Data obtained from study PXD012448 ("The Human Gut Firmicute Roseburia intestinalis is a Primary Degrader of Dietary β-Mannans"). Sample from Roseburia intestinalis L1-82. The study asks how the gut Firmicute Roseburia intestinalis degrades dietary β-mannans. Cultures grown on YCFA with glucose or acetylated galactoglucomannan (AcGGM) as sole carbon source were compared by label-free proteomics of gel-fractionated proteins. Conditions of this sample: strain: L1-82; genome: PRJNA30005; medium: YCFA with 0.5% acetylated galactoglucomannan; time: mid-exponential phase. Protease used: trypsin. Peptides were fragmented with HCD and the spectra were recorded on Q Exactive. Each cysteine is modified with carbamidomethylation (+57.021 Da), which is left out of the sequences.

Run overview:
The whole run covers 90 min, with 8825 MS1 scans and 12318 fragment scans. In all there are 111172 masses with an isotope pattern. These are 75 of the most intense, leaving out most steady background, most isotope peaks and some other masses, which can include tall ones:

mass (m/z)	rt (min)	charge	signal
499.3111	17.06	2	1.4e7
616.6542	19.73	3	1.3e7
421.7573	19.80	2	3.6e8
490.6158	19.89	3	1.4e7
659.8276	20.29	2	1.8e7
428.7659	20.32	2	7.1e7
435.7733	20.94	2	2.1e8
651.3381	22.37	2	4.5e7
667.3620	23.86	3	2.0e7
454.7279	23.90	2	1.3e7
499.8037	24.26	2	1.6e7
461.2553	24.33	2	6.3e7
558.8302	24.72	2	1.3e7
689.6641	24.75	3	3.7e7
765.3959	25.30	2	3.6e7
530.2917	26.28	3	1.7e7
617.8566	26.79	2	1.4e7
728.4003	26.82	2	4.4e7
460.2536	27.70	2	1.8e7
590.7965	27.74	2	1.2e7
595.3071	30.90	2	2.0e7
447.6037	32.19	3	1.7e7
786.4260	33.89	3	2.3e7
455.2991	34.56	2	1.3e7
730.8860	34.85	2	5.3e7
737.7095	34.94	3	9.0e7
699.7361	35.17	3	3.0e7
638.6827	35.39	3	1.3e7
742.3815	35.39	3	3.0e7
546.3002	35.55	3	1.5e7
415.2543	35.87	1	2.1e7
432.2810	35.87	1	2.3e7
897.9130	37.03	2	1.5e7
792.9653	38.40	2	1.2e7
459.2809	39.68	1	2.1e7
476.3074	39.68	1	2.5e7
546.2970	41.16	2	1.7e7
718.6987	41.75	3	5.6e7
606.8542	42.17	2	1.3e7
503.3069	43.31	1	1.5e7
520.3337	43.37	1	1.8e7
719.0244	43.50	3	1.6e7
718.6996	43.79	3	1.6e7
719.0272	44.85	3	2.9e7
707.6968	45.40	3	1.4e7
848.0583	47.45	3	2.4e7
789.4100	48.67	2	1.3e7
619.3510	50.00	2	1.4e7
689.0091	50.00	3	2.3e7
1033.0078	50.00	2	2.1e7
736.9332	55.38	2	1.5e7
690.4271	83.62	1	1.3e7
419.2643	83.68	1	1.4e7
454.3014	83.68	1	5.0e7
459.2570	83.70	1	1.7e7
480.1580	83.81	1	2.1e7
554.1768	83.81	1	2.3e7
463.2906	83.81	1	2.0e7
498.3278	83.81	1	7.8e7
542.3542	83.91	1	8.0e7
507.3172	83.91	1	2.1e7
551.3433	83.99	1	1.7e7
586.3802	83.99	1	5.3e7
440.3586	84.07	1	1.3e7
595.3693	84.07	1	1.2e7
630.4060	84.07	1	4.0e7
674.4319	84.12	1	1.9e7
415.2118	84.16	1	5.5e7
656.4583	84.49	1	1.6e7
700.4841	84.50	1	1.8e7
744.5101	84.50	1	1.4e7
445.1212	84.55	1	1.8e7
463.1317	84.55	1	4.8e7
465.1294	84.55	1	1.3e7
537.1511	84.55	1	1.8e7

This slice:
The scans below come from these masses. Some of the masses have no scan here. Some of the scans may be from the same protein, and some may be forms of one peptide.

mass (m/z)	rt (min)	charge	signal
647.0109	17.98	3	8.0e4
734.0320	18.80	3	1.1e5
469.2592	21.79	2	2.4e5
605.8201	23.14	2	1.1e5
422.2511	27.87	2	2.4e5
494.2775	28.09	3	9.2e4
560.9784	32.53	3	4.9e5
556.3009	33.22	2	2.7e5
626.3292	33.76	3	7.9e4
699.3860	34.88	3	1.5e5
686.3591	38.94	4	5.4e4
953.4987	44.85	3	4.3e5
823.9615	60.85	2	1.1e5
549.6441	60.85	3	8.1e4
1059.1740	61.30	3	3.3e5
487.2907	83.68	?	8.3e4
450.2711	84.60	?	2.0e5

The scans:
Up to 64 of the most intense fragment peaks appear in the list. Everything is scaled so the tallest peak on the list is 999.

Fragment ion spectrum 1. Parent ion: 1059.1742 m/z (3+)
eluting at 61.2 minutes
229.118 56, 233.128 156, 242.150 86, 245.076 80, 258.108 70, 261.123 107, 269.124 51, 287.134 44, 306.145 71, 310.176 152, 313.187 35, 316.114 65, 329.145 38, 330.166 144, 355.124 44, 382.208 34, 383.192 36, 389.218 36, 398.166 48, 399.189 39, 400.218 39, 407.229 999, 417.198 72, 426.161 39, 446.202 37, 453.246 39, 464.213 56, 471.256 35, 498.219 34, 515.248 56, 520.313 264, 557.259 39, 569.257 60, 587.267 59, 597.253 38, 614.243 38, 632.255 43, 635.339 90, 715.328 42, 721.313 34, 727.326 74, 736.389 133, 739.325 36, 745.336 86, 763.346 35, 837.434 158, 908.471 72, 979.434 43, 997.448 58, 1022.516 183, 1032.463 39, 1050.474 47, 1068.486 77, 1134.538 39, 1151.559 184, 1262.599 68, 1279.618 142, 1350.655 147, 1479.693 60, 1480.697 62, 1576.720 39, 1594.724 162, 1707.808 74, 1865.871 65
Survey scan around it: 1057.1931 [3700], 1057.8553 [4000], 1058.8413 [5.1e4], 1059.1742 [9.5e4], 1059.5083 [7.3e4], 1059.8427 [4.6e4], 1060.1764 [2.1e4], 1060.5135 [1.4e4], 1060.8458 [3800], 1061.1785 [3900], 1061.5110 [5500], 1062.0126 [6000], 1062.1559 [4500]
Assignment: SEISSTSAYAAIQSALDEAQENATTDLPYK via the M+1 peak, probability 98%
From: Plasmin and fibronectin-binding protein A (pfbA, A0AAQ2Z5E0)
Assignments:
229.118 56 [int LD], 233.128 156 [int PY-CO], 242.150 86 [int IQ], 245.076 80 [int DE], 258.108 70 [int QE], 261.123 107 [int PY], 269.124 51 [int QSA-H2O], 287.134 44 [int QSA], 306.145 71 [int AYA], 310.176 152 [y2], 313.187 35 [int AIQ], 316.114 65 [int DEA], 329.145 38 [int EAQ], 330.166 144 [b3], 355.124 44 [unassigned], 382.208 34 [unassigned], 383.192 36 [unassigned], 389.218 36 [y3-H2O], 398.166 48 [unassigned], 399.189 39 [b4-H2O], 400.218 39 [int AIQS], 407.229 999 [y3], 417.198 72 [b4], 426.161 39 [unassigned], 446.202 37 [unassigned], 453.246 39 [unassigned], 464.213 56 [unassigned], 471.256 35 [unassigned], 498.219 34 [unassigned], 515.248 56 [unassigned], 520.313 264 [y4], 557.259 39 [unassigned], 569.257 60 [unassigned], 587.267 59 [b6-H2O], 597.253 38 [unassigned], 614.243 38 [unassigned], 632.255 43 [unassigned], 635.339 90 [y5], 715.328 42 [unassigned], 721.313 34 [unassigned], 727.326 74 [unassigned], 736.389 133 [y6], 739.325 36 [unassigned], 745.336 86 [b8-H2O], 763.346 35 [b8], 837.434 158 [y7], 908.471 72 [y8], 979.434 43 [b10-H2O], 997.448 58 [b10], 1022.516 183 [y9], 1032.463 39 [unassigned], 1050.474 47 [b11-H2O], 1068.486 77 [b11], 1134.538 39 [y10-NH3], 1151.559 184 [y10], 1262.599 68 [y11-NH3], 1279.618 142 [y11], 1350.655 147 [y12], 1479.693 60 [y13], 1480.697 62 [y13 isotope], 1576.720 39 [y14-H2O], 1594.724 162 [y14], 1707.808 74 [y15], 1865.871 65 [y17]

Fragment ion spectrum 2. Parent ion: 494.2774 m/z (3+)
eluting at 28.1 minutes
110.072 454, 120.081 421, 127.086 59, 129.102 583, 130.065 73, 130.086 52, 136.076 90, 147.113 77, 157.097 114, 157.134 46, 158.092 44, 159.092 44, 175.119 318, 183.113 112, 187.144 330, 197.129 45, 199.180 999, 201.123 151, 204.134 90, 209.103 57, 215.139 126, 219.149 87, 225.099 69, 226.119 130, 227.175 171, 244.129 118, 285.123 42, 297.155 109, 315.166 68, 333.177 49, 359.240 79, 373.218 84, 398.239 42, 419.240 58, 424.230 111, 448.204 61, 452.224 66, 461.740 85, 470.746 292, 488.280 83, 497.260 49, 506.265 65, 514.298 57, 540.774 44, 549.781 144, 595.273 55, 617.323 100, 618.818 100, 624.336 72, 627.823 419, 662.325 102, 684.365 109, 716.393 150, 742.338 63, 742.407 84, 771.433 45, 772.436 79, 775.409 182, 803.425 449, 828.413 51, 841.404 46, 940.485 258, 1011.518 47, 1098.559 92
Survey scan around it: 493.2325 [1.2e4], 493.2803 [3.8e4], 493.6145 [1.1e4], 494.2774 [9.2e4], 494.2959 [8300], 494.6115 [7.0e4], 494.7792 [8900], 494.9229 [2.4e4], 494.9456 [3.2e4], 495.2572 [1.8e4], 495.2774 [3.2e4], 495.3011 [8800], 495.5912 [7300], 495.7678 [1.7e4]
Assignment: IIGVSAHSVEEALR, probability 99%
From: Thiamine-phosphate synthase (thiE, C7GD13)
Assignments:
110.072 454 [imm H], 120.081 421 [unassigned], 127.086 59 [unassigned], 129.102 583 [int GV-CO], 130.065 73 [unassigned], 130.086 52 [unassigned], 136.076 90 [unassigned], 147.113 77 [unassigned], 157.097 114 [int GV], 157.134 46 [unassigned], 158.092 44 [y1-NH3], 159.092 44 [unassigned], 175.119 318 [y1], 183.113 112 [unassigned], 187.144 330 [unassigned], 197.129 45 [unassigned], 199.180 999 [a2], 201.123 151 [unassigned], 204.134 90 [unassigned], 209.103 57 [int AH], 215.139 126 [unassigned], 219.149 87 [unassigned], 225.099 69 [int HS], 226.119 130 [int GVS-H2O], 227.175 171 [b2], 244.129 118 [int GVS], 285.123 42 [unassigned], 297.155 109 [unassigned], 315.166 68 [int GVSA], 333.177 49 [unassigned], 359.240 79 [y3], 373.218 84 [unassigned], 398.239 42 [unassigned], 419.240 58 [unassigned], 424.230 111 [unassigned], 448.204 61 [unassigned], 452.224 66 [unassigned], 461.740 85 [y8-H2O++], 470.746 292 [y8++], 488.280 83 [y4], 497.260 49 [y9-H2O++], 506.265 65 [y9++], 514.298 57 [unassigned], 540.774 44 [y10-H2O++], 549.781 144 [y10++], 595.273 55 [unassigned], 617.323 100 [y5], 618.818 100 [y12-H2O++], 624.336 72 [unassigned], 627.823 419 [y12++], 662.325 102 [unassigned], 684.365 109 [y13++], 716.393 150 [y6], 742.338 63 [unassigned], 742.407 84 [unassigned], 771.433 45 [unassigned], 772.436 79 [unassigned], 775.409 182 [unassigned], 803.425 449 [y7], 828.413 51 [unassigned], 841.404 46 [unassigned], 940.485 258 [y8], 1011.518 47 [y9], 1098.559 92 [y10]

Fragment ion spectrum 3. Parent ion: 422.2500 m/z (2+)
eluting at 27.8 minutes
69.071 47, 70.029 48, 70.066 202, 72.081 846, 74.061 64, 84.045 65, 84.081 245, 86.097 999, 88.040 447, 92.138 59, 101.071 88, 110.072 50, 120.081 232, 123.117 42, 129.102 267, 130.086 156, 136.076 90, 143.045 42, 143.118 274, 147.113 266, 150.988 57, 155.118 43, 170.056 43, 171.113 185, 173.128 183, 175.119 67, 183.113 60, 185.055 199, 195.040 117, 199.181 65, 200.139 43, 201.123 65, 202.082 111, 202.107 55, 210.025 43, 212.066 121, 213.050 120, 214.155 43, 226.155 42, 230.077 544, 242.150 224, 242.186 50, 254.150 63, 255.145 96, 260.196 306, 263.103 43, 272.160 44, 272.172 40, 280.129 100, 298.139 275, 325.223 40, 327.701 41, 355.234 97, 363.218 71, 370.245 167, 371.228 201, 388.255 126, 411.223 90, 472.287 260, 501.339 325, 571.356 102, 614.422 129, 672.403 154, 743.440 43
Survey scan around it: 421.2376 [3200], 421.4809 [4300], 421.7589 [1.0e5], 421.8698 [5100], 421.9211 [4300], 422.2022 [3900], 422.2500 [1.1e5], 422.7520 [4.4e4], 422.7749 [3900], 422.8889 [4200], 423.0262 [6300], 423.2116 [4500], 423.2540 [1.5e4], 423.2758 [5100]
Assignment: DNILQLK, probability 99%
From: Thiamine-phosphate synthase (thiE, C7GD13)
Assignments:
69.071 47 [unassigned], 70.029 48 [unassigned], 70.066 202 [unassigned], 72.081 846 [unassigned], 74.061 64 [unassigned], 84.045 65 [imm Q-NH3], 84.081 245 [imm K-NH3], 86.097 999 [imm L/I], 88.040 447 [a1], 92.138 59 [unassigned], 101.071 88 [imm Q], 110.072 50 [unassigned], 120.081 232 [unassigned], 123.117 42 [unassigned], 129.102 267 [y1-H2O], 130.086 156 [y1-NH3], 136.076 90 [unassigned], 143.045 42 [unassigned], 143.118 274 [unassigned], 147.113 266 [y1], 150.988 57 [unassigned], 155.118 43 [unassigned], 170.056 43 [unassigned], 171.113 185 [unassigned], 173.128 183 [unassigned], 175.119 67 [unassigned], 183.113 60 [unassigned], 185.055 199 [unassigned], 195.040 117 [unassigned], 199.181 65 [unassigned], 200.139 43 [unassigned], 201.123 65 [unassigned], 202.082 111 [a2], 202.107 55 [unassigned], 210.025 43 [unassigned], 212.066 121 [b2-H2O], 213.050 120 [b2-NH3], 214.155 43 [unassigned], 226.155 42 [unassigned], 230.077 544 [b2], 242.150 224 [unassigned], 242.186 50 [y2-H2O], 254.150 63 [unassigned], 255.145 96 [unassigned], 260.196 306 [y2], 263.103 43 [unassigned], 272.160 44 [unassigned], 272.172 40 [unassigned], 280.129 100 [unassigned], 298.139 275 [unassigned], 325.223 40 [unassigned], 327.701 41 [unassigned], 355.234 97 [int ILQ], 363.218 71 [unassigned], 370.245 167 [y3-H2O], 371.228 201 [y3-NH3], 388.255 126 [y3], 411.223 90 [unassigned], 472.287 260 [unassigned], 501.339 325 [y4], 571.356 102 [unassigned], 614.422 129 [y5], 672.403 154 [unassigned], 743.440 43 [unassigned]

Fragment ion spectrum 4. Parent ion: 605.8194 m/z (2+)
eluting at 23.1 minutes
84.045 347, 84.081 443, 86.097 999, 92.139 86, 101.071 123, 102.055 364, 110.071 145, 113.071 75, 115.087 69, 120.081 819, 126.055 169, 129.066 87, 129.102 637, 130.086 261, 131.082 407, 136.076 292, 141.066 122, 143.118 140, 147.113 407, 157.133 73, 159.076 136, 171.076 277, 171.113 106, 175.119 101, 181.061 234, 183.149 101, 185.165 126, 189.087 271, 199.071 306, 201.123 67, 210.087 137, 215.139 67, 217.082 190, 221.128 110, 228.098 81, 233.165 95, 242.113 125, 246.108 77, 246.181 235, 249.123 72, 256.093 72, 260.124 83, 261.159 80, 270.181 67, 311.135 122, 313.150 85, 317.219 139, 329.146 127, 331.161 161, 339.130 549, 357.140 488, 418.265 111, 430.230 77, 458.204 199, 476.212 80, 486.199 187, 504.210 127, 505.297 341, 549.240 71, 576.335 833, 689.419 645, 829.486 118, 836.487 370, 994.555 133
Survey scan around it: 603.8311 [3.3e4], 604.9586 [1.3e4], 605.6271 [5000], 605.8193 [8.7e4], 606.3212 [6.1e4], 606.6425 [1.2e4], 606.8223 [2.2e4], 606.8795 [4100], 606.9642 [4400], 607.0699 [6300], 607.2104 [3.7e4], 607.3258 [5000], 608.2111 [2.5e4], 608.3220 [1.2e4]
Assignment: ESGTFLASTAVK, probability 99%
From: Plasmin and fibronectin-binding protein A (pfbA, A0AAQ2Z5E0)
Assignments:
84.045 347 [imm E-H2O], 84.081 443 [imm K-NH3], 86.097 999 [imm L/I], 92.139 86 [unassigned], 101.071 123 [unassigned], 102.055 364 [a1], 110.071 145 [unassigned], 113.071 75 [unassigned], 115.087 69 [unassigned], 120.081 819 [imm F], 126.055 169 [unassigned], 129.066 87 [unassigned], 129.102 637 [y1-H2O], 130.086 261 [y1-NH3], 131.082 407 [int GT-CO], 136.076 292 [unassigned], 141.066 122 [int GT-H2O], 143.118 140 [int AV-CO], 147.113 407 [y1], 157.133 73 [unassigned], 159.076 136 [int GT], 171.076 277 [unassigned], 171.113 106 [int AV], 175.119 101 [unassigned], 181.061 234 [unassigned], 183.149 101 [unassigned], 185.165 126 [unassigned], 189.087 271 [a2], 199.071 306 [b2-H2O], 201.123 67 [unassigned], 210.087 137 [unassigned], 215.139 67 [unassigned], 217.082 190 [b2], 221.128 110 [int TF-CO], 228.098 81 [unassigned], 233.165 95 [int FL-CO], 242.113 125 [int AST-H2O], 246.108 77 [a3], 246.181 235 [y2], 249.123 72 [int TF], 256.093 72 [b3-H2O], 260.124 83 [int AST], 261.159 80 [int FL], 270.181 67 [unassigned], 311.135 122 [unassigned], 313.150 85 [unassigned], 317.219 139 [y3], 329.146 127 [unassigned], 331.161 161 [int ASTA], 339.130 549 [unassigned], 357.140 488 [b4-H2O], 418.265 111 [y4], 430.230 77 [unassigned], 458.204 199 [unassigned], 476.212 80 [unassigned], 486.199 187 [unassigned], 504.210 127 [b5-H2O], 505.297 341 [y5], 549.240 71 [unassigned], 576.335 833 [y6], 689.419 645 [y7], 829.486 118 [unassigned], 836.487 370 [y8], 994.555 133 [y10]

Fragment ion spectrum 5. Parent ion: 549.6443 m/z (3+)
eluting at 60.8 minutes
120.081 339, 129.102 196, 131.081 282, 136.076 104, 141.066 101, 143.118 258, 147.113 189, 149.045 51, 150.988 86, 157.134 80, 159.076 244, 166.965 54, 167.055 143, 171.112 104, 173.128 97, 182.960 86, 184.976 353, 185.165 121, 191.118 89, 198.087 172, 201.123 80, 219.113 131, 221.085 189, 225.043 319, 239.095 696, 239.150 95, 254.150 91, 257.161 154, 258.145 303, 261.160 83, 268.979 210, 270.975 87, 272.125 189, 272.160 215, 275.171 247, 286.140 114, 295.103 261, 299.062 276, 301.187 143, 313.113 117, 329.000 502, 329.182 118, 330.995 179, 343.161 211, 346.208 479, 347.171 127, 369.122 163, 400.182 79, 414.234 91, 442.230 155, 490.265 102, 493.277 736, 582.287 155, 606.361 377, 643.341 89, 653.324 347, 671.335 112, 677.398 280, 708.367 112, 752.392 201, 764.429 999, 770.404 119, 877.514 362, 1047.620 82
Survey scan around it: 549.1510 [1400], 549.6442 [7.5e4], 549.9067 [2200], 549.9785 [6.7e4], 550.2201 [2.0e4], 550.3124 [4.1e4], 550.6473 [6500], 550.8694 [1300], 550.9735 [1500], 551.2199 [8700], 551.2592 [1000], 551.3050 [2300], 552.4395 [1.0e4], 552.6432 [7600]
Assignment: GTGIDGVAVISAIFAQK, probability 99%
From: Thiamine-phosphate synthase (thiE, C7GD13)
Assignments:
120.081 339 [imm F], 129.102 196 [y1-H2O], 131.081 282 [a2], 136.076 104 [unassigned], 141.066 101 [b2-H2O], 143.118 258 [int GI-CO], 147.113 189 [y1], 149.045 51 [unassigned], 150.988 86 [unassigned], 157.134 80 [unassigned], 159.076 244 [b2], 166.965 54 [unassigned], 167.055 143 [unassigned], 171.112 104 [int GI], 173.128 97 [int IS-CO], 182.960 86 [unassigned], 184.976 353 [unassigned], 185.165 121 [unassigned], 191.118 89 [int FA-CO], 198.087 172 [b3-H2O], 201.123 80 [int IS], 219.113 131 [int FA], 221.085 189 [unassigned], 225.043 319 [unassigned], 239.095 696 [unassigned], 239.150 95 [unassigned], 254.150 91 [int TGI-H2O], 257.161 154 [y2-H2O], 258.145 303 [y2-NH3], 261.160 83 [int IF], 268.979 210 [unassigned], 270.975 87 [unassigned], 272.125 189 [int DGV], 272.160 215 [int TGI], 275.171 247 [y2], 286.140 114 [int GID], 295.103 261 [unassigned], 299.062 276 [unassigned], 301.187 143 [a4], 313.113 117 [unassigned], 329.000 502 [unassigned], 329.182 118 [b4], 330.995 179 [unassigned], 343.161 211 [int GIDG], 346.208 479 [y3], 347.171 127 [int FAQ], 369.122 163 [unassigned], 400.182 79 [unassigned], 414.234 91 [unassigned], 442.230 155 [unassigned], 490.265 102 [unassigned], 493.277 736 [y4], 582.287 155 [b7-H2O], 606.361 377 [y5], 643.341 89 [a8], 653.324 347 [b8-H2O], 671.335 112 [b8], 677.398 280 [y6], 708.367 112 [unassigned], 752.392 201 [b9-H2O], 764.429 999 [y7], 770.404 119 [b9], 877.514 362 [y8], 1047.620 82 [y10]

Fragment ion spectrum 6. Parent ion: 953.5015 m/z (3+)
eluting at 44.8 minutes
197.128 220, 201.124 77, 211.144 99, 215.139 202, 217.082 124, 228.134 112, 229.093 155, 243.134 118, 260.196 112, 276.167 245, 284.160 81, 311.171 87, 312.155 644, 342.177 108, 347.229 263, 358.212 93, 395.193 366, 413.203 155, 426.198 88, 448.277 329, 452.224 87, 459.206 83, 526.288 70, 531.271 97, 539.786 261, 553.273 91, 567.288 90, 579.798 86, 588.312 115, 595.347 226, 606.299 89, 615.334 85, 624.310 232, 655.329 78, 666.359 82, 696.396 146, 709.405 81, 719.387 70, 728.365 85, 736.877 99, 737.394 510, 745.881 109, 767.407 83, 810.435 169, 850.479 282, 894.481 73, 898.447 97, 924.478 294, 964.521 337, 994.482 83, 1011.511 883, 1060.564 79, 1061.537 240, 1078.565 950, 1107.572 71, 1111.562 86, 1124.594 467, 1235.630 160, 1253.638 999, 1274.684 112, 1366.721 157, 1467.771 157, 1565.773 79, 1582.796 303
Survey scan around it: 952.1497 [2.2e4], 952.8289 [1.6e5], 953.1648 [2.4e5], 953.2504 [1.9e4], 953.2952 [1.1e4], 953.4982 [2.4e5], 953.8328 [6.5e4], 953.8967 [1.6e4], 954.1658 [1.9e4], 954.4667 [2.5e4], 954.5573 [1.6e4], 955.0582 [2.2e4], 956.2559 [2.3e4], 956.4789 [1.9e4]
Assignment: GIGSHTAILNNPVDTIEISNNTFTSLK via the M+2 peak, probability 99%
From: Plasmin and fibronectin-binding protein A (pfbA, A0AAQ2Z5E0)
Assignments:
197.128 220 [int PV], 201.124 77 [int IS], 211.144 99 [unassigned], 215.139 202 [int TI], 217.082 124 [int DT], 228.134 112 [b3], 229.093 155 [int NN], 243.134 118 [int IE], 260.196 112 [y2], 276.167 245 [unassigned], 284.160 81 [unassigned], 311.171 87 [int NPV], 312.155 644 [int PVD], 342.177 108 [int LNN], 347.229 263 [y3], 358.212 93 [unassigned], 395.193 366 [unassigned], 413.203 155 [int PVDT], 426.198 88 [int NPVD], 448.277 329 [y4], 452.224 87 [b5], 459.206 83 [int DTIE], 526.288 70 [int PVDTI], 531.271 97 [b11-NH3++], 539.786 261 [b11++], 553.273 91 [b6], 567.288 90 [unassigned], 579.798 86 [b12-NH3++], 588.312 115 [b12++], 595.347 226 [y5], 606.299 89 [b7-H2O], 615.334 85 [unassigned], 624.310 232 [b7], 655.329 78 [int PVDTIE], 666.359 82 [unassigned], 696.396 146 [y6], 709.405 81 [unassigned], 719.387 70 [b8-H2O], 728.365 85 [unassigned], 736.877 99 [b15-H2O++], 737.394 510 [b8], 745.881 109 [b15++], 767.407 83 [unassigned], 810.435 169 [y7], 850.479 282 [b9], 894.481 73 [unassigned], 898.447 97 [unassigned], 924.478 294 [y8], 964.521 337 [b10], 994.482 83 [y9-NH3], 1011.511 883 [y9], 1060.564 79 [unassigned], 1061.537 240 [b11-NH3], 1078.565 950 [b11], 1107.572 71 [y10-NH3], 1111.562 86 [unassigned], 1124.594 467 [y10], 1235.630 160 [y11-H2O], 1253.638 999 [y11], 1274.684 112 [b13], 1366.721 157 [y12], 1467.771 157 [y13], 1565.773 79 [y14-NH3], 1582.796 303 [y14]

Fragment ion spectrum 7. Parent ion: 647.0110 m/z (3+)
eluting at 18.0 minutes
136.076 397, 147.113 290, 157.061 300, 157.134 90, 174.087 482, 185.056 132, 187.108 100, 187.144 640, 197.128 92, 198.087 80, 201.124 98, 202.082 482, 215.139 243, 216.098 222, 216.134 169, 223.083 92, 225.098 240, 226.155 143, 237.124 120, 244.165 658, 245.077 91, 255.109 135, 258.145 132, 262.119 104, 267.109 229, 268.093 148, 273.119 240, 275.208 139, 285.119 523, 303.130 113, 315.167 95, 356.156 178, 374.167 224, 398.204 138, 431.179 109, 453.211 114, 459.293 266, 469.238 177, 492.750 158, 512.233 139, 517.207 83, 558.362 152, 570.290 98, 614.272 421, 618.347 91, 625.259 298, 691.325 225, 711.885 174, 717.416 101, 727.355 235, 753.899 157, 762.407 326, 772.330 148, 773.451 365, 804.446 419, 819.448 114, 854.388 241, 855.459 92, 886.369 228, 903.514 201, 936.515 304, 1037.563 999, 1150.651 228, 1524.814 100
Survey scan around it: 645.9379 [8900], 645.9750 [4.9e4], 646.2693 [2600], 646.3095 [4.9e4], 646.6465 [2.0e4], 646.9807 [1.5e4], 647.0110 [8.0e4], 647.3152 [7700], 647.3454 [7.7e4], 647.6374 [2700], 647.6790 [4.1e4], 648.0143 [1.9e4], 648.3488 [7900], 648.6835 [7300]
Assignment: NSTITGNTITYSQVSKPK, probability 99%
From: Plasmin and fibronectin-binding protein A (pfbA, A0AAQ2Z5E0)
Assignments:
136.076 397 [imm Y], 147.113 290 [y1], 157.061 300 [unassigned], 157.134 90 [unassigned], 174.087 482 [a2], 185.056 132 [b2-NH3], 187.108 100 [int VS], 187.144 640 [int TI-CO], 197.128 92 [int TI-H2O], 198.087 80 [int NT-H2O], 201.124 98 [unassigned], 202.082 482 [b2], 215.139 243 [int TI], 216.098 222 [int NT], 216.134 169 [int SK], 223.083 92 [unassigned], 225.098 240 [unassigned], 226.155 143 [y2-H2O], 237.124 120 [unassigned], 244.165 658 [y2], 245.077 91 [unassigned], 255.109 135 [int TGN-H2O], 258.145 132 [unassigned], 262.119 104 [unassigned], 267.109 229 [unassigned], 268.093 148 [unassigned], 273.119 240 [int TGN], 275.208 139 [unassigned], 285.119 523 [b3-H2O], 303.130 113 [b3], 315.167 95 [int SQV], 356.156 178 [unassigned], 374.167 224 [int TGNT], 398.204 138 [b4-H2O], 431.179 109 [unassigned], 453.211 114 [unassigned], 459.293 266 [y4], 469.238 177 [unassigned], 492.750 158 [unassigned], 512.233 139 [unassigned], 517.207 83 [unassigned], 558.362 152 [y5], 570.290 98 [unassigned], 614.272 421 [unassigned], 618.347 91 [unassigned], 625.259 298 [unassigned], 691.325 225 [unassigned], 711.885 174 [y13++], 717.416 101 [unassigned], 727.355 235 [unassigned], 753.899 157 [y14-NH3++], 762.407 326 [y14++], 772.330 148 [unassigned], 773.451 365 [y7], 804.446 419 [unassigned], 819.448 114 [unassigned], 854.388 241 [unassigned], 855.459 92 [unassigned], 886.369 228 [unassigned], 903.514 201 [unassigned], 936.515 304 [y8], 1037.563 999 [y9], 1150.651 228 [y10], 1524.814 100 [unassigned]
Probably mixed in: HSVEGDFNM(ox)VSVDEVKK, charge 3, m/z 645.98; its peaks: 225.098 (b2), 275.208 (y2), 453.211 (b4), 618.347 (y5), 625.259 (b6), 717.416 (y6), 772.330 (b7), 804.446 (y7), 886.369 (b8), 903.514 (y8)

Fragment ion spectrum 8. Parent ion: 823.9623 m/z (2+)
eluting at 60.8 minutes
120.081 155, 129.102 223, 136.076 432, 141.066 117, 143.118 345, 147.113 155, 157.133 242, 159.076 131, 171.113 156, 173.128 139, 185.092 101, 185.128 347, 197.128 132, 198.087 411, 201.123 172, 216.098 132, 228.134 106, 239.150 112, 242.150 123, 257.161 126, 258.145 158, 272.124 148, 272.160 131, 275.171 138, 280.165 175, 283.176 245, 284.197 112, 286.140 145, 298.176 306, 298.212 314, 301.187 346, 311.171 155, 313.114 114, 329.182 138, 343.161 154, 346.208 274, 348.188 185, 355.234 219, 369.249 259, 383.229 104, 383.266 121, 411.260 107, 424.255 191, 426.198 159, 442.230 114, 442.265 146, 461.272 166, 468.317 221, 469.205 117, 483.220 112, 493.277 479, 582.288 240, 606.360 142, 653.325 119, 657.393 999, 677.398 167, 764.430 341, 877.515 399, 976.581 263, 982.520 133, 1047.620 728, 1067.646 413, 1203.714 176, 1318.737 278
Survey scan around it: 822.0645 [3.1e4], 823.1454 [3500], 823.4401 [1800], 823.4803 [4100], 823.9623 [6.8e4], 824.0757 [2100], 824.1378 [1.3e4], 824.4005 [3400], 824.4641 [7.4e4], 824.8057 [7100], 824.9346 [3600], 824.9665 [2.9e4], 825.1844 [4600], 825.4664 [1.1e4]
Same neutral mass as scan 5, at another charge and at about the same time. Shared peaks include scan 5's y2, y3, y4, y5, y6, y7, y8 and y10.
Assignment: GTGIDGVAVISAIFAQK, probability 99%
From: Thiamine-phosphate synthase (thiE, C7GD13)
Assignments:
120.081 155 [imm F], 129.102 223 [y1-H2O], 136.076 432 [unassigned], 141.066 117 [b2-H2O], 143.118 345 [unassigned], 147.113 155 [y1], 157.133 242 [unassigned], 159.076 131 [b2], 171.113 156 [unassigned], 173.128 139 [unassigned], 185.092 101 [unassigned], 185.128 347 [unassigned], 197.128 132 [unassigned], 198.087 411 [b3-H2O], 201.123 172 [unassigned], 216.098 132 [b3], 228.134 106 [int GVA], 239.150 112 [unassigned], 242.150 123 [unassigned], 257.161 126 [y2-H2O], 258.145 158 [y2-NH3], 272.124 148 [int DGV], 272.160 131 [int TGI], 275.171 138 [y2], 280.165 175 [unassigned], 283.176 245 [unassigned], 284.197 112 [int AVI], 286.140 145 [int GID], 298.176 306 [unassigned], 298.212 314 [unassigned], 301.187 346 [a4], 311.171 155 [b4-H2O], 313.114 114 [unassigned], 329.182 138 [b4], 343.161 154 [int GIDG], 346.208 274 [y3], 348.188 185 [unassigned], 355.234 219 [unassigned], 369.249 259 [unassigned], 383.229 104 [unassigned], 383.266 121 [int VAVI], 411.260 107 [unassigned], 424.255 191 [unassigned], 426.198 159 [b5-H2O], 442.230 114 [unassigned], 442.265 146 [unassigned], 461.272 166 [unassigned], 468.317 221 [unassigned], 469.205 117 [unassigned], 483.220 112 [b6-H2O], 493.277 479 [y4], 582.288 240 [b7-H2O], 606.360 142 [y5], 653.325 119 [b8-H2O], 657.393 999 [unassigned], 677.398 167 [y6], 764.430 341 [y7], 877.515 399 [y8], 976.581 263 [y9], 982.520 133 [unassigned], 1047.620 728 [y10], 1067.646 413 [unassigned], 1203.714 176 [y12], 1318.737 278 [y13]

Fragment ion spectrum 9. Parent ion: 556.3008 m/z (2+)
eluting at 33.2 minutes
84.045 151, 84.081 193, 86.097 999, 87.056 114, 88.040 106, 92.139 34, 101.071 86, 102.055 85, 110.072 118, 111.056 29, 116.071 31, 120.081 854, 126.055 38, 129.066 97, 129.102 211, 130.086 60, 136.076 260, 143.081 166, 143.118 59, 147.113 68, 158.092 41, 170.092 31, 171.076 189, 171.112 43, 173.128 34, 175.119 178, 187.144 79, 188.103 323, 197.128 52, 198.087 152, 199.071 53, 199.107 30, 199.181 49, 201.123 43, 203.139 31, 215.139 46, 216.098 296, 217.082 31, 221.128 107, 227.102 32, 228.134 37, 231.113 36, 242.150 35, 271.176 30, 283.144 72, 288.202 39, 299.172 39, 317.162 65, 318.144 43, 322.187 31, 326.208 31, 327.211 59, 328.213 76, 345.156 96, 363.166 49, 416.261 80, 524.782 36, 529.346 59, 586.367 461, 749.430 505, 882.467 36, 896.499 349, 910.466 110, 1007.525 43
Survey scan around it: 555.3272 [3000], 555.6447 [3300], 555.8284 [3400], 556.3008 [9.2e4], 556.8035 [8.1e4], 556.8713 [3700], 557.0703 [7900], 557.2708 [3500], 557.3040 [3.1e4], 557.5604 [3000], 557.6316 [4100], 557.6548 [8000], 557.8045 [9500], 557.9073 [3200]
Assignment: NTFYGIQLR, probability 99%
From: Plasmin and fibronectin-binding protein A (pfbA, A0AAQ2Z5E0)
Assignments:
84.045 151 [imm Q-NH3], 84.081 193 [unassigned], 86.097 999 [imm L/I], 87.056 114 [a1], 88.040 106 [unassigned], 92.139 34 [unassigned], 101.071 86 [imm Q], 102.055 85 [unassigned], 110.072 118 [unassigned], 111.056 29 [unassigned], 116.071 31 [unassigned], 120.081 854 [imm F], 126.055 38 [unassigned], 129.066 97 [unassigned], 129.102 211 [unassigned], 130.086 60 [unassigned], 136.076 260 [imm Y], 143.081 166 [unassigned], 143.118 59 [int GI-CO], 147.113 68 [unassigned], 158.092 41 [y1-NH3], 170.092 31 [unassigned], 171.076 189 [unassigned], 171.112 43 [int GI], 173.128 34 [unassigned], 175.119 178 [y1], 187.144 79 [unassigned], 188.103 323 [a2], 197.128 52 [unassigned], 198.087 152 [b2-H2O], 199.071 53 [b2-NH3], 199.107 30 [unassigned], 199.181 49 [unassigned], 201.123 43 [unassigned], 203.139 31 [unassigned], 215.139 46 [unassigned], 216.098 296 [b2], 217.082 31 [unassigned], 221.128 107 [unassigned], 227.102 32 [unassigned], 228.134 37 [unassigned], 231.113 36 [unassigned], 242.150 35 [int IQ], 271.176 30 [y2-NH3], 283.144 72 [unassigned], 288.202 39 [y2], 299.172 39 [int GIQ], 317.162 65 [unassigned], 318.144 43 [unassigned], 322.187 31 [unassigned], 326.208 31 [unassigned], 327.211 59 [unassigned], 328.213 76 [unassigned], 345.156 96 [b3-H2O], 363.166 49 [b3], 416.261 80 [y3], 524.782 36 [unassigned], 529.346 59 [y4], 586.367 461 [y5], 749.430 505 [y6], 882.467 36 [unassigned], 896.499 349 [y7], 910.466 110 [unassigned], 1007.525 43 [unassigned]

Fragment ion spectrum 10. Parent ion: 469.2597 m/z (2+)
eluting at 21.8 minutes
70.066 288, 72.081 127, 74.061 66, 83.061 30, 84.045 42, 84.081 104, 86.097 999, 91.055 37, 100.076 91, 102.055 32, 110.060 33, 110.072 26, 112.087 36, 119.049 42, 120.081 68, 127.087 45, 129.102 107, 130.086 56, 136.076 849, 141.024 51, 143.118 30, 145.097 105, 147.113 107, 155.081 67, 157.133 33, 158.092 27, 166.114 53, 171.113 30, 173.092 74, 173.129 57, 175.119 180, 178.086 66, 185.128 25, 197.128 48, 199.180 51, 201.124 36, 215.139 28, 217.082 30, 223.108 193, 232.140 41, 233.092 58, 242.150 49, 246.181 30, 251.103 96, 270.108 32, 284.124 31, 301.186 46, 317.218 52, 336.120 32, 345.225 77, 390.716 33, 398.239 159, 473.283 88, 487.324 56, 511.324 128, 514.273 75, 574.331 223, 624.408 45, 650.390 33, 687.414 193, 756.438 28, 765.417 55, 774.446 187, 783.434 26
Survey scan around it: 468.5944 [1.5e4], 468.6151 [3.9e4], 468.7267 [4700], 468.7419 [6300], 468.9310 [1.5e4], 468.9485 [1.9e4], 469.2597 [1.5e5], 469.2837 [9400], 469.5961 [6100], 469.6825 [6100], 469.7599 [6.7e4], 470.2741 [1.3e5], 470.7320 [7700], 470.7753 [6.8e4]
Assignment: YSLTQGLR, probability 99%
From: Plasmin and fibronectin-binding protein A (pfbA, A0AAQ2Z5E0)
Assignments:
70.066 288 [unassigned], 72.081 127 [unassigned], 74.061 66 [imm T], 83.061 30 [unassigned], 84.045 42 [imm Q-NH3], 84.081 104 [unassigned], 86.097 999 [imm L/I], 91.055 37 [unassigned], 100.076 91 [unassigned], 102.055 32 [unassigned], 110.060 33 [unassigned], 110.072 26 [unassigned], 112.087 36 [imm R-NH3], 119.049 42 [unassigned], 120.081 68 [unassigned], 127.087 45 [unassigned], 129.102 107 [unassigned], 130.086 56 [unassigned], 136.076 849 [imm Y], 141.024 51 [unassigned], 143.118 30 [int GL-CO], 145.097 105 [unassigned], 147.113 107 [unassigned], 155.081 67 [unassigned], 157.133 33 [unassigned], 158.092 27 [y1-NH3], 166.114 53 [unassigned], 171.113 30 [int GL], 173.092 74 [unassigned], 173.129 57 [int SL-CO], 175.119 180 [y1], 178.086 66 [unassigned], 185.128 25 [unassigned], 197.128 48 [int LT-H2O], 199.180 51 [unassigned], 201.124 36 [int SL], 215.139 28 [int LT], 217.082 30 [unassigned], 223.108 193 [a2], 232.140 41 [unassigned], 233.092 58 [b2-H2O], 242.150 49 [unassigned], 246.181 30 [unassigned], 251.103 96 [b2], 270.108 32 [unassigned], 284.124 31 [unassigned], 301.186 46 [unassigned], 317.218 52 [unassigned], 336.120 32 [unassigned], 345.225 77 [y3], 390.716 33 [unassigned], 398.239 159 [unassigned], 473.283 88 [y4], 487.324 56 [unassigned], 511.324 128 [unassigned], 514.273 75 [unassigned], 574.331 223 [y5], 624.408 45 [unassigned], 650.390 33 [unassigned], 687.414 193 [y6], 756.438 28 [y7-H2O], 765.417 55 [unassigned], 774.446 187 [y7], 783.434 26 [unassigned]

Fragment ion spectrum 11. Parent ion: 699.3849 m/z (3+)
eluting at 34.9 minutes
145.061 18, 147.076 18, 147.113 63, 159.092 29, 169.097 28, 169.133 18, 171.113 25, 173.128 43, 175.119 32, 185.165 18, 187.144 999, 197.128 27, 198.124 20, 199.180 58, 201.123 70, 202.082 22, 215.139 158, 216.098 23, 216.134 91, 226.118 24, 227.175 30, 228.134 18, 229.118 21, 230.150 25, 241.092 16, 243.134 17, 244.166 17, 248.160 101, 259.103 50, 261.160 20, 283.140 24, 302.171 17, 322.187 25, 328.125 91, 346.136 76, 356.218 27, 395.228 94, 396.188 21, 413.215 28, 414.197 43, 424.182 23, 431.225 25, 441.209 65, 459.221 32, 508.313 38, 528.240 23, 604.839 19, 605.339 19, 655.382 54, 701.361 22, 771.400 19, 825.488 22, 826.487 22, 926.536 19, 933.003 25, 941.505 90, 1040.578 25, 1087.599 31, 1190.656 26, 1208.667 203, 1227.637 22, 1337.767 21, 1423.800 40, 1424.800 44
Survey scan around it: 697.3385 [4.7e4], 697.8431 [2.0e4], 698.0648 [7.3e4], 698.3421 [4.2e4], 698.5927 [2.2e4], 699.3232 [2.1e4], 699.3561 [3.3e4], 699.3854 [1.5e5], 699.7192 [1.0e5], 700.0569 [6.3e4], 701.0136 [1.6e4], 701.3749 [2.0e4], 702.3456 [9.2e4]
Assignment: TISGNSISKPANTGIFIFTK, probability 99%
From: Plasmin and fibronectin-binding protein A (pfbA, A0AAQ2Z5E0)
Assignments:
145.061 18 [int SG], 147.076 18 [unassigned], 147.113 63 [y1], 159.092 29 [unassigned], 169.097 28 [int PA], 169.133 18 [unassigned], 171.113 25 [int GI], 173.128 43 [int IS-CO], 175.119 32 [unassigned], 185.165 18 [unassigned], 187.144 999 [a2], 197.128 27 [b2-H2O], 198.124 20 [int SK-H2O], 199.180 58 [unassigned], 201.123 70 [int IS], 202.082 22 [int NS], 215.139 158 [b2], 216.098 23 [int NT], 216.134 91 [int SK], 226.118 24 [unassigned], 227.175 30 [unassigned], 228.134 18 [unassigned], 229.118 21 [unassigned], 230.150 25 [y2-H2O], 241.092 16 [int SGN-H2O], 243.134 17 [unassigned], 244.166 17 [unassigned], 248.160 101 [y2], 259.103 50 [int SGN], 261.160 20 [int IF], 283.140 24 [int PAN], 302.171 17 [b3], 322.187 25 [unassigned], 328.125 91 [unassigned], 346.136 76 [int SGNS], 356.218 27 [unassigned], 395.228 94 [y3], 396.188 21 [unassigned], 413.215 28 [unassigned], 414.197 43 [unassigned], 424.182 23 [unassigned], 431.225 25 [unassigned], 441.209 65 [int PANTG], 459.221 32 [unassigned], 508.313 38 [y4], 528.240 23 [unassigned], 604.839 19 [y11++], 605.339 19 [y11++ isotope], 655.382 54 [y5], 701.361 22 [unassigned], 771.400 19 [unassigned], 825.488 22 [y7], 826.487 22 [y7 isotope], 926.536 19 [y8], 933.003 25 [unassigned], 941.505 90 [y18++], 1040.578 25 [y9], 1087.599 31 [unassigned], 1190.656 26 [y11-H2O], 1208.667 203 [y11], 1227.637 22 [unassigned], 1337.767 21 [unassigned], 1423.800 40 [y13], 1424.800 44 [y13 isotope]

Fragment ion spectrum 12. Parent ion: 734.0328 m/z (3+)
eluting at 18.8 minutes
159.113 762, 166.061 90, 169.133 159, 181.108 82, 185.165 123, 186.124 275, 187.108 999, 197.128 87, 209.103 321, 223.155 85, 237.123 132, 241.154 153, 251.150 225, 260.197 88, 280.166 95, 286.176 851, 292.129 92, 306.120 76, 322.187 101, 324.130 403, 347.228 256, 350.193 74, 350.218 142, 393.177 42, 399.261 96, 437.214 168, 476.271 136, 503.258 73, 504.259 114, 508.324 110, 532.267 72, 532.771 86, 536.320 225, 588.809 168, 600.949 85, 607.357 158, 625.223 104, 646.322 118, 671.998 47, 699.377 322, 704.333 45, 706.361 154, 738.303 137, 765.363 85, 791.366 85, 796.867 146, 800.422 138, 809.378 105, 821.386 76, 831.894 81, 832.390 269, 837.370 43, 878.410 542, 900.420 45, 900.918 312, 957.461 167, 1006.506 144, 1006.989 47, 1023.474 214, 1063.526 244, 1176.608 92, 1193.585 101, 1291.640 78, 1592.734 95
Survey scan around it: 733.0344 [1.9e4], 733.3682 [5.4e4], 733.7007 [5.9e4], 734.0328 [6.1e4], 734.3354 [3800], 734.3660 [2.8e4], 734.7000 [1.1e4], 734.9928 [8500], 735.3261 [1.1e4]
Assignment: EGHIPSSTPVTYQ(deam)TPVNNQK via the M+2 peak, probability 90%
From: Plasmin and fibronectin-binding protein A (pfbA, A0AAQ2Z5E0)
Assignments:
159.113 762 [unassigned], 166.061 90 [unassigned], 169.133 159 [unassigned], 181.108 82 [unassigned], 185.165 123 [unassigned], 186.124 275 [unassigned], 187.108 999 [unassigned], 197.128 87 [unassigned], 209.103 321 [unassigned], 223.155 85 [unassigned], 237.123 132 [unassigned], 241.154 153 [unassigned], 251.150 225 [unassigned], 260.197 88 [unassigned], 280.166 95 [unassigned], 286.176 851 [unassigned], 292.129 92 [unassigned], 306.120 76 [b3-H2O], 322.187 101 [unassigned], 324.130 403 [b3], 347.228 256 [unassigned], 350.193 74 [y6++], 350.218 142 [unassigned], 393.177 42 [unassigned], 399.261 96 [unassigned], 437.214 168 [b4], 476.271 136 [unassigned], 503.258 73 [y4], 504.259 114 [y4 isotope], 508.324 110 [unassigned], 532.267 72 [unassigned], 532.771 86 [unassigned], 536.320 225 [unassigned], 588.809 168 [unassigned], 600.949 85 [unassigned], 607.357 158 [unassigned], 625.223 104 [unassigned], 646.322 118 [unassigned], 671.998 47 [unassigned], 699.377 322 [y6], 704.333 45 [unassigned], 706.361 154 [unassigned], 738.303 137 [unassigned], 765.363 85 [unassigned], 791.366 85 [b8-H2O], 796.867 146 [unassigned], 800.422 138 [y7], 809.378 105 [b8], 821.386 76 [unassigned], 831.894 81 [unassigned], 832.390 269 [unassigned], 837.370 43 [unassigned], 878.410 542 [unassigned], 900.420 45 [unassigned], 900.918 312 [unassigned], 957.461 167 [unassigned], 1006.506 144 [y18++], 1006.989 47 [unassigned], 1023.474 214 [unassigned], 1063.526 244 [unassigned], 1176.608 92 [unassigned], 1193.585 101 [y10], 1291.640 78 [unassigned], 1592.734 95 [unassigned]

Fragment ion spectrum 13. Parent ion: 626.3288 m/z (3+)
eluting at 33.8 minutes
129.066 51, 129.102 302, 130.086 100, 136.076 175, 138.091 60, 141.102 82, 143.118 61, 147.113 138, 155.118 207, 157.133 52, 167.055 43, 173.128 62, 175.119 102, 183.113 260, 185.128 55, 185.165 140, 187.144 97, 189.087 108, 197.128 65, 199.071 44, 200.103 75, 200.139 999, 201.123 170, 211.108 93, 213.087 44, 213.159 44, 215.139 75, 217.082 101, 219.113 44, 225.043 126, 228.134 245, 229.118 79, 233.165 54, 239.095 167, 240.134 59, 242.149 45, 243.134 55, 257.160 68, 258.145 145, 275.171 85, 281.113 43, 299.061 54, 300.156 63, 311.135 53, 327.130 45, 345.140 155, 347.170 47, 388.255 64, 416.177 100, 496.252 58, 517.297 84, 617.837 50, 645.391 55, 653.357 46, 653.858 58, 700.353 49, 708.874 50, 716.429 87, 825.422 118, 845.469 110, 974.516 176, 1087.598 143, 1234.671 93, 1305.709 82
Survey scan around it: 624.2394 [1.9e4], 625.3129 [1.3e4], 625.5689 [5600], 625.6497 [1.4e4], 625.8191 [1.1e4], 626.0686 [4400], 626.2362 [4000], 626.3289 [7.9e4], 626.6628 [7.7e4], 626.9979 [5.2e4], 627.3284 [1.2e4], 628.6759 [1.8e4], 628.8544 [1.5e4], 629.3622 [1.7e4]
Assignment: NLSEQAFLEEAKEIQK, probability 99%
From: Thiamine-phosphate synthase (thiE, C7GD13)
Assignments:
129.066 51 [unassigned], 129.102 302 [y1-H2O], 130.086 100 [y1-NH3], 136.076 175 [unassigned], 138.091 60 [y2++], 141.102 82 [unassigned], 143.118 61 [unassigned], 147.113 138 [y1], 155.118 207 [unassigned], 157.133 52 [unassigned], 167.055 43 [unassigned], 173.128 62 [int LS-CO], 175.119 102 [unassigned], 183.113 260 [int LS-H2O], 185.128 55 [unassigned], 185.165 140 [unassigned], 187.144 97 [unassigned], 189.087 108 [int SE-CO], 197.128 65 [unassigned], 199.071 44 [int SE-H2O], 200.103 75 [int QA], 200.139 999 [a2], 201.123 170 [int LS], 211.108 93 [b2-NH3], 213.087 44 [unassigned], 213.159 44 [unassigned], 215.139 75 [int LE-CO], 217.082 101 [int SE], 219.113 44 [int AF], 225.043 126 [unassigned], 228.134 245 [b2], 229.118 79 [unassigned], 233.165 54 [unassigned], 239.095 167 [unassigned], 240.134 59 [unassigned], 242.149 45 [int IQ], 243.134 55 [int LE], 257.160 68 [y2-H2O], 258.145 145 [y2-NH3], 275.171 85 [y2], 281.113 43 [unassigned], 299.061 54 [unassigned], 300.156 63 [unassigned], 311.135 53 [unassigned], 327.130 45 [int SEQ-H2O], 345.140 155 [int SEQ], 347.170 47 [int QAF], 388.255 64 [y3], 416.177 100 [int SEQA], 496.252 58 [unassigned], 517.297 84 [y4], 617.837 50 [y10++], 645.391 55 [y5], 653.357 46 [y11++], 653.858 58 [y11++ isotope], 700.353 49 [unassigned], 708.874 50 [y12-NH3++], 716.429 87 [y6], 825.422 118 [y14++], 845.469 110 [y7], 974.516 176 [y8], 1087.598 143 [y9], 1234.671 93 [y10], 1305.709 82 [y11]

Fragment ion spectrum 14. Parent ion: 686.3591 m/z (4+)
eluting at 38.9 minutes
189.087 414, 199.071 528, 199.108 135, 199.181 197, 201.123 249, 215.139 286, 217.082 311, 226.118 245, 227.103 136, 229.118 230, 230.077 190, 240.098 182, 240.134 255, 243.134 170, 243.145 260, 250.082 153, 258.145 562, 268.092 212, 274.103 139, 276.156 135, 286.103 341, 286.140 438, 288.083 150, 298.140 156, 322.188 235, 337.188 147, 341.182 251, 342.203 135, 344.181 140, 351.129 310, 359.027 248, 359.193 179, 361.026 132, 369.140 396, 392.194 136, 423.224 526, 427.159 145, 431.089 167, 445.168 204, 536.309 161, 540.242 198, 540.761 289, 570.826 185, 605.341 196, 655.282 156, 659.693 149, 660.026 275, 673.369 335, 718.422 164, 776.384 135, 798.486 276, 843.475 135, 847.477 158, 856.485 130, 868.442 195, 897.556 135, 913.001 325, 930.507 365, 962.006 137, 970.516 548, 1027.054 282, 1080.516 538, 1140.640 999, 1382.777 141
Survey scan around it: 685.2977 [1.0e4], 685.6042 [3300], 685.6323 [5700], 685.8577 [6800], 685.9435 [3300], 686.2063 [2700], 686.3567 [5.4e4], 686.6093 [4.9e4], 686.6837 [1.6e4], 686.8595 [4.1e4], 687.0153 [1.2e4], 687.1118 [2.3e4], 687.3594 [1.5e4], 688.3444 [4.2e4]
Assignment: ESSTN(deam)GIIDNNTINKPLSGIHIFEK, probability 50%; ESSTNGIIDNNTINKPLSGIHIFEK via the M+1 peak, probability 40%
A deamidated peptide is hard to tell from a heavier isotope of the unmodified one.
From: Plasmin and fibronectin-binding protein A (pfbA, A0AAQ2Z5E0)
Assignments (top candidate):
189.087 414 [a2], 199.071 528 [b2-H2O], 199.108 135 [unassigned], 199.181 197 [unassigned], 201.123 249 [int LS], 215.139 286 [int TI], 217.082 311 [b2], 226.118 245 [unassigned], 227.103 136 [unassigned], 229.118 230 [int ID], 230.077 190 [int DN], 240.098 182 [unassigned], 240.134 255 [unassigned], 243.134 170 [unassigned], 243.145 260 [int NK], 250.082 153 [unassigned], 258.145 562 [y2-H2O], 268.092 212 [unassigned], 274.103 139 [int TN(deam)G], 276.156 135 [y2], 286.103 341 [b3-H2O], 286.140 438 [int N(deam)GI], 288.083 150 [unassigned], 298.140 156 [unassigned], 322.188 235 [unassigned], 337.188 147 [y5++], 341.182 251 [unassigned], 342.203 135 [int IID], 344.181 140 [unassigned], 351.129 310 [unassigned], 359.027 248 [unassigned], 359.193 179 [unassigned], 361.026 132 [unassigned], 369.140 396 [unassigned], 392.194 136 [unassigned], 423.224 526 [y3], 427.159 145 [unassigned], 431.089 167 [unassigned], 445.168 204 [int DNNT], 536.309 161 [y4], 540.242 198 [unassigned], 540.761 289 [unassigned], 570.826 185 [y10++], 605.341 196 [int PLSGIH], 655.282 156 [unassigned], 659.693 149 [unassigned], 660.026 275 [unassigned], 673.369 335 [y5], 718.422 164 [unassigned], 776.384 135 [unassigned], 798.486 276 [unassigned], 843.475 135 [y7], 847.477 158 [y15-NH3++], 856.485 130 [unassigned], 868.442 195 [unassigned], 897.556 135 [unassigned], 913.001 325 [y16++], 930.507 365 [y8], 962.006 137 [y17-NH3++], 970.516 548 [y17++], 1027.054 282 [y18++], 1080.516 538 [unassigned], 1140.640 999 [y10], 1382.777 141 [y12]

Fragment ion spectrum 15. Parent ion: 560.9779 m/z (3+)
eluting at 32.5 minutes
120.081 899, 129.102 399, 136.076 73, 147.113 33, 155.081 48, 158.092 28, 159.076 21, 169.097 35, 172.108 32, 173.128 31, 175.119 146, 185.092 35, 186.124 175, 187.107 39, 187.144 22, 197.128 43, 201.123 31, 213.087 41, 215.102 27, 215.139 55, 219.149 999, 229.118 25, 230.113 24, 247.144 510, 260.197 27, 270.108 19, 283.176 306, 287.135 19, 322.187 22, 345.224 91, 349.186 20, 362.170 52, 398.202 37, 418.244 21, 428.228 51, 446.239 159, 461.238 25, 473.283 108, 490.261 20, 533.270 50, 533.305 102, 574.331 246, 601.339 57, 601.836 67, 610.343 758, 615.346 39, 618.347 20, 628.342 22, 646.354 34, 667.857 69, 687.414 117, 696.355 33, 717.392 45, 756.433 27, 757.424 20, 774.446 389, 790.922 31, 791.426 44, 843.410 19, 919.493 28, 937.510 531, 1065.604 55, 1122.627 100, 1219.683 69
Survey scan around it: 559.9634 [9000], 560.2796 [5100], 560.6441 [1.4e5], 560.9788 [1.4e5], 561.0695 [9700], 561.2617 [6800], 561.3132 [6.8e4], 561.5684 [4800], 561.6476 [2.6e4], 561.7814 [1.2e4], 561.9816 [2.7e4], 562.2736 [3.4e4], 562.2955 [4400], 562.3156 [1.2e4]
Assignment: VFVDPGKYSLTQGLR via the M+1 peak, probability 99%
From: Plasmin and fibronectin-binding protein A (pfbA, A0AAQ2Z5E0)
Assignments:
120.081 899 [imm F], 129.102 399 [unassigned], 136.076 73 [imm Y], 147.113 33 [unassigned], 155.081 48 [int PG], 158.092 28 [y1-NH3], 159.076 21 [unassigned], 169.097 35 [unassigned], 172.108 32 [unassigned], 173.128 31 [int SL-CO], 175.119 146 [y1], 185.092 35 [int DP-CO], 186.124 175 [int GK], 187.107 39 [int VD-CO], 187.144 22 [int LT-CO], 197.128 43 [int LT-H2O], 201.123 31 [int SL], 213.087 41 [int DP], 215.102 27 [int VD], 215.139 55 [int LT], 219.149 999 [a2], 229.118 25 [unassigned], 230.113 24 [int TQ], 247.144 510 [b2], 260.197 27 [unassigned], 270.108 19 [int DPG], 283.176 306 [int PGK], 287.135 19 [int TQG], 322.187 22 [unassigned], 345.224 91 [y3], 349.186 20 [int GKY], 362.170 52 [int FVD], 398.202 37 [int DPGK], 418.244 21 [unassigned], 428.228 51 [unassigned], 446.239 159 [int PGKY], 461.238 25 [b4], 473.283 108 [y4], 490.261 20 [unassigned], 533.270 50 [int PGKYS], 533.305 102 [y9++], 574.331 246 [y5], 601.339 57 [y11-H2O++], 601.836 67 [y11-H2O++ isotope], 610.343 758 [y11++], 615.346 39 [unassigned], 618.347 20 [unassigned], 628.342 22 [unassigned], 646.354 34 [int PGKYSL], 667.857 69 [y12++], 687.414 117 [y6], 696.355 33 [unassigned], 717.392 45 [y13++], 756.433 27 [y7-H2O], 757.424 20 [y7-NH3], 774.446 389 [y7], 790.922 31 [y14++], 791.426 44 [y14++ isotope], 843.410 19 [unassigned], 919.493 28 [y8-H2O], 937.510 531 [y8], 1065.604 55 [y9], 1122.627 100 [y10], 1219.683 69 [y11]

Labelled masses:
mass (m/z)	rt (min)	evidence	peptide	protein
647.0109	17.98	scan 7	NSTITGNTITYSQVSKPK	pfbA
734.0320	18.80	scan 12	EGHIPSSTPVTYQ(deam)TPVNNQK via the M+2 peak	pfbA
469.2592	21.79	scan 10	YSLTQGLR	pfbA
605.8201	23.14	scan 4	ESGTFLASTAVK	pfbA
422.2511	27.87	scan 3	DNILQLK	thiE
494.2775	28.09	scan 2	IIGVSAHSVEEALR	thiE
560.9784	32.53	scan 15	VFVDPGKYSLTQGLR via the M+1 peak	pfbA
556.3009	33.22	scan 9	NTFYGIQLR	pfbA
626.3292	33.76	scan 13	NLSEQAFLEEAKEIQK	thiE
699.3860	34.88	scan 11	TISGNSISKPANTGIFIFTK	pfbA
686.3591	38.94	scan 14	ESSTN(deam)GIIDNNTINKPLSGIHIFEK (uncertain)	pfbA
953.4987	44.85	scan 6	GIGSHTAILNNPVDTIEISNNTFTSLK via the M+2 peak	pfbA
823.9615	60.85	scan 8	GTGIDGVAVISAIFAQK	thiE
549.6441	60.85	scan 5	GTGIDGVAVISAIFAQK	thiE
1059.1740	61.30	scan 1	SEISSTSAYAAIQSALDEAQENATTDLPYK via the M+1 peak	pfbA
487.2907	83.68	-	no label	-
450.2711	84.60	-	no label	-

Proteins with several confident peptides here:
- Scans 1, 4, 6, 7, 9, 10, 11, 12, 14 and 15: 10 peptides of Plasmin and fibronectin-binding protein A (pfbA, A0AAQ2Z5E0). These scans cover residues 207-251, 402-428, 461-492, 565-616 and 784-803 of its 1021 residues.
- Scans 2, 3, 5, 8 and 13: 4 peptides of Thiamine-phosphate synthase (thiE, C7GD13). These scans cover residues 45-60, 107-120 and 171-194 of its 212 residues.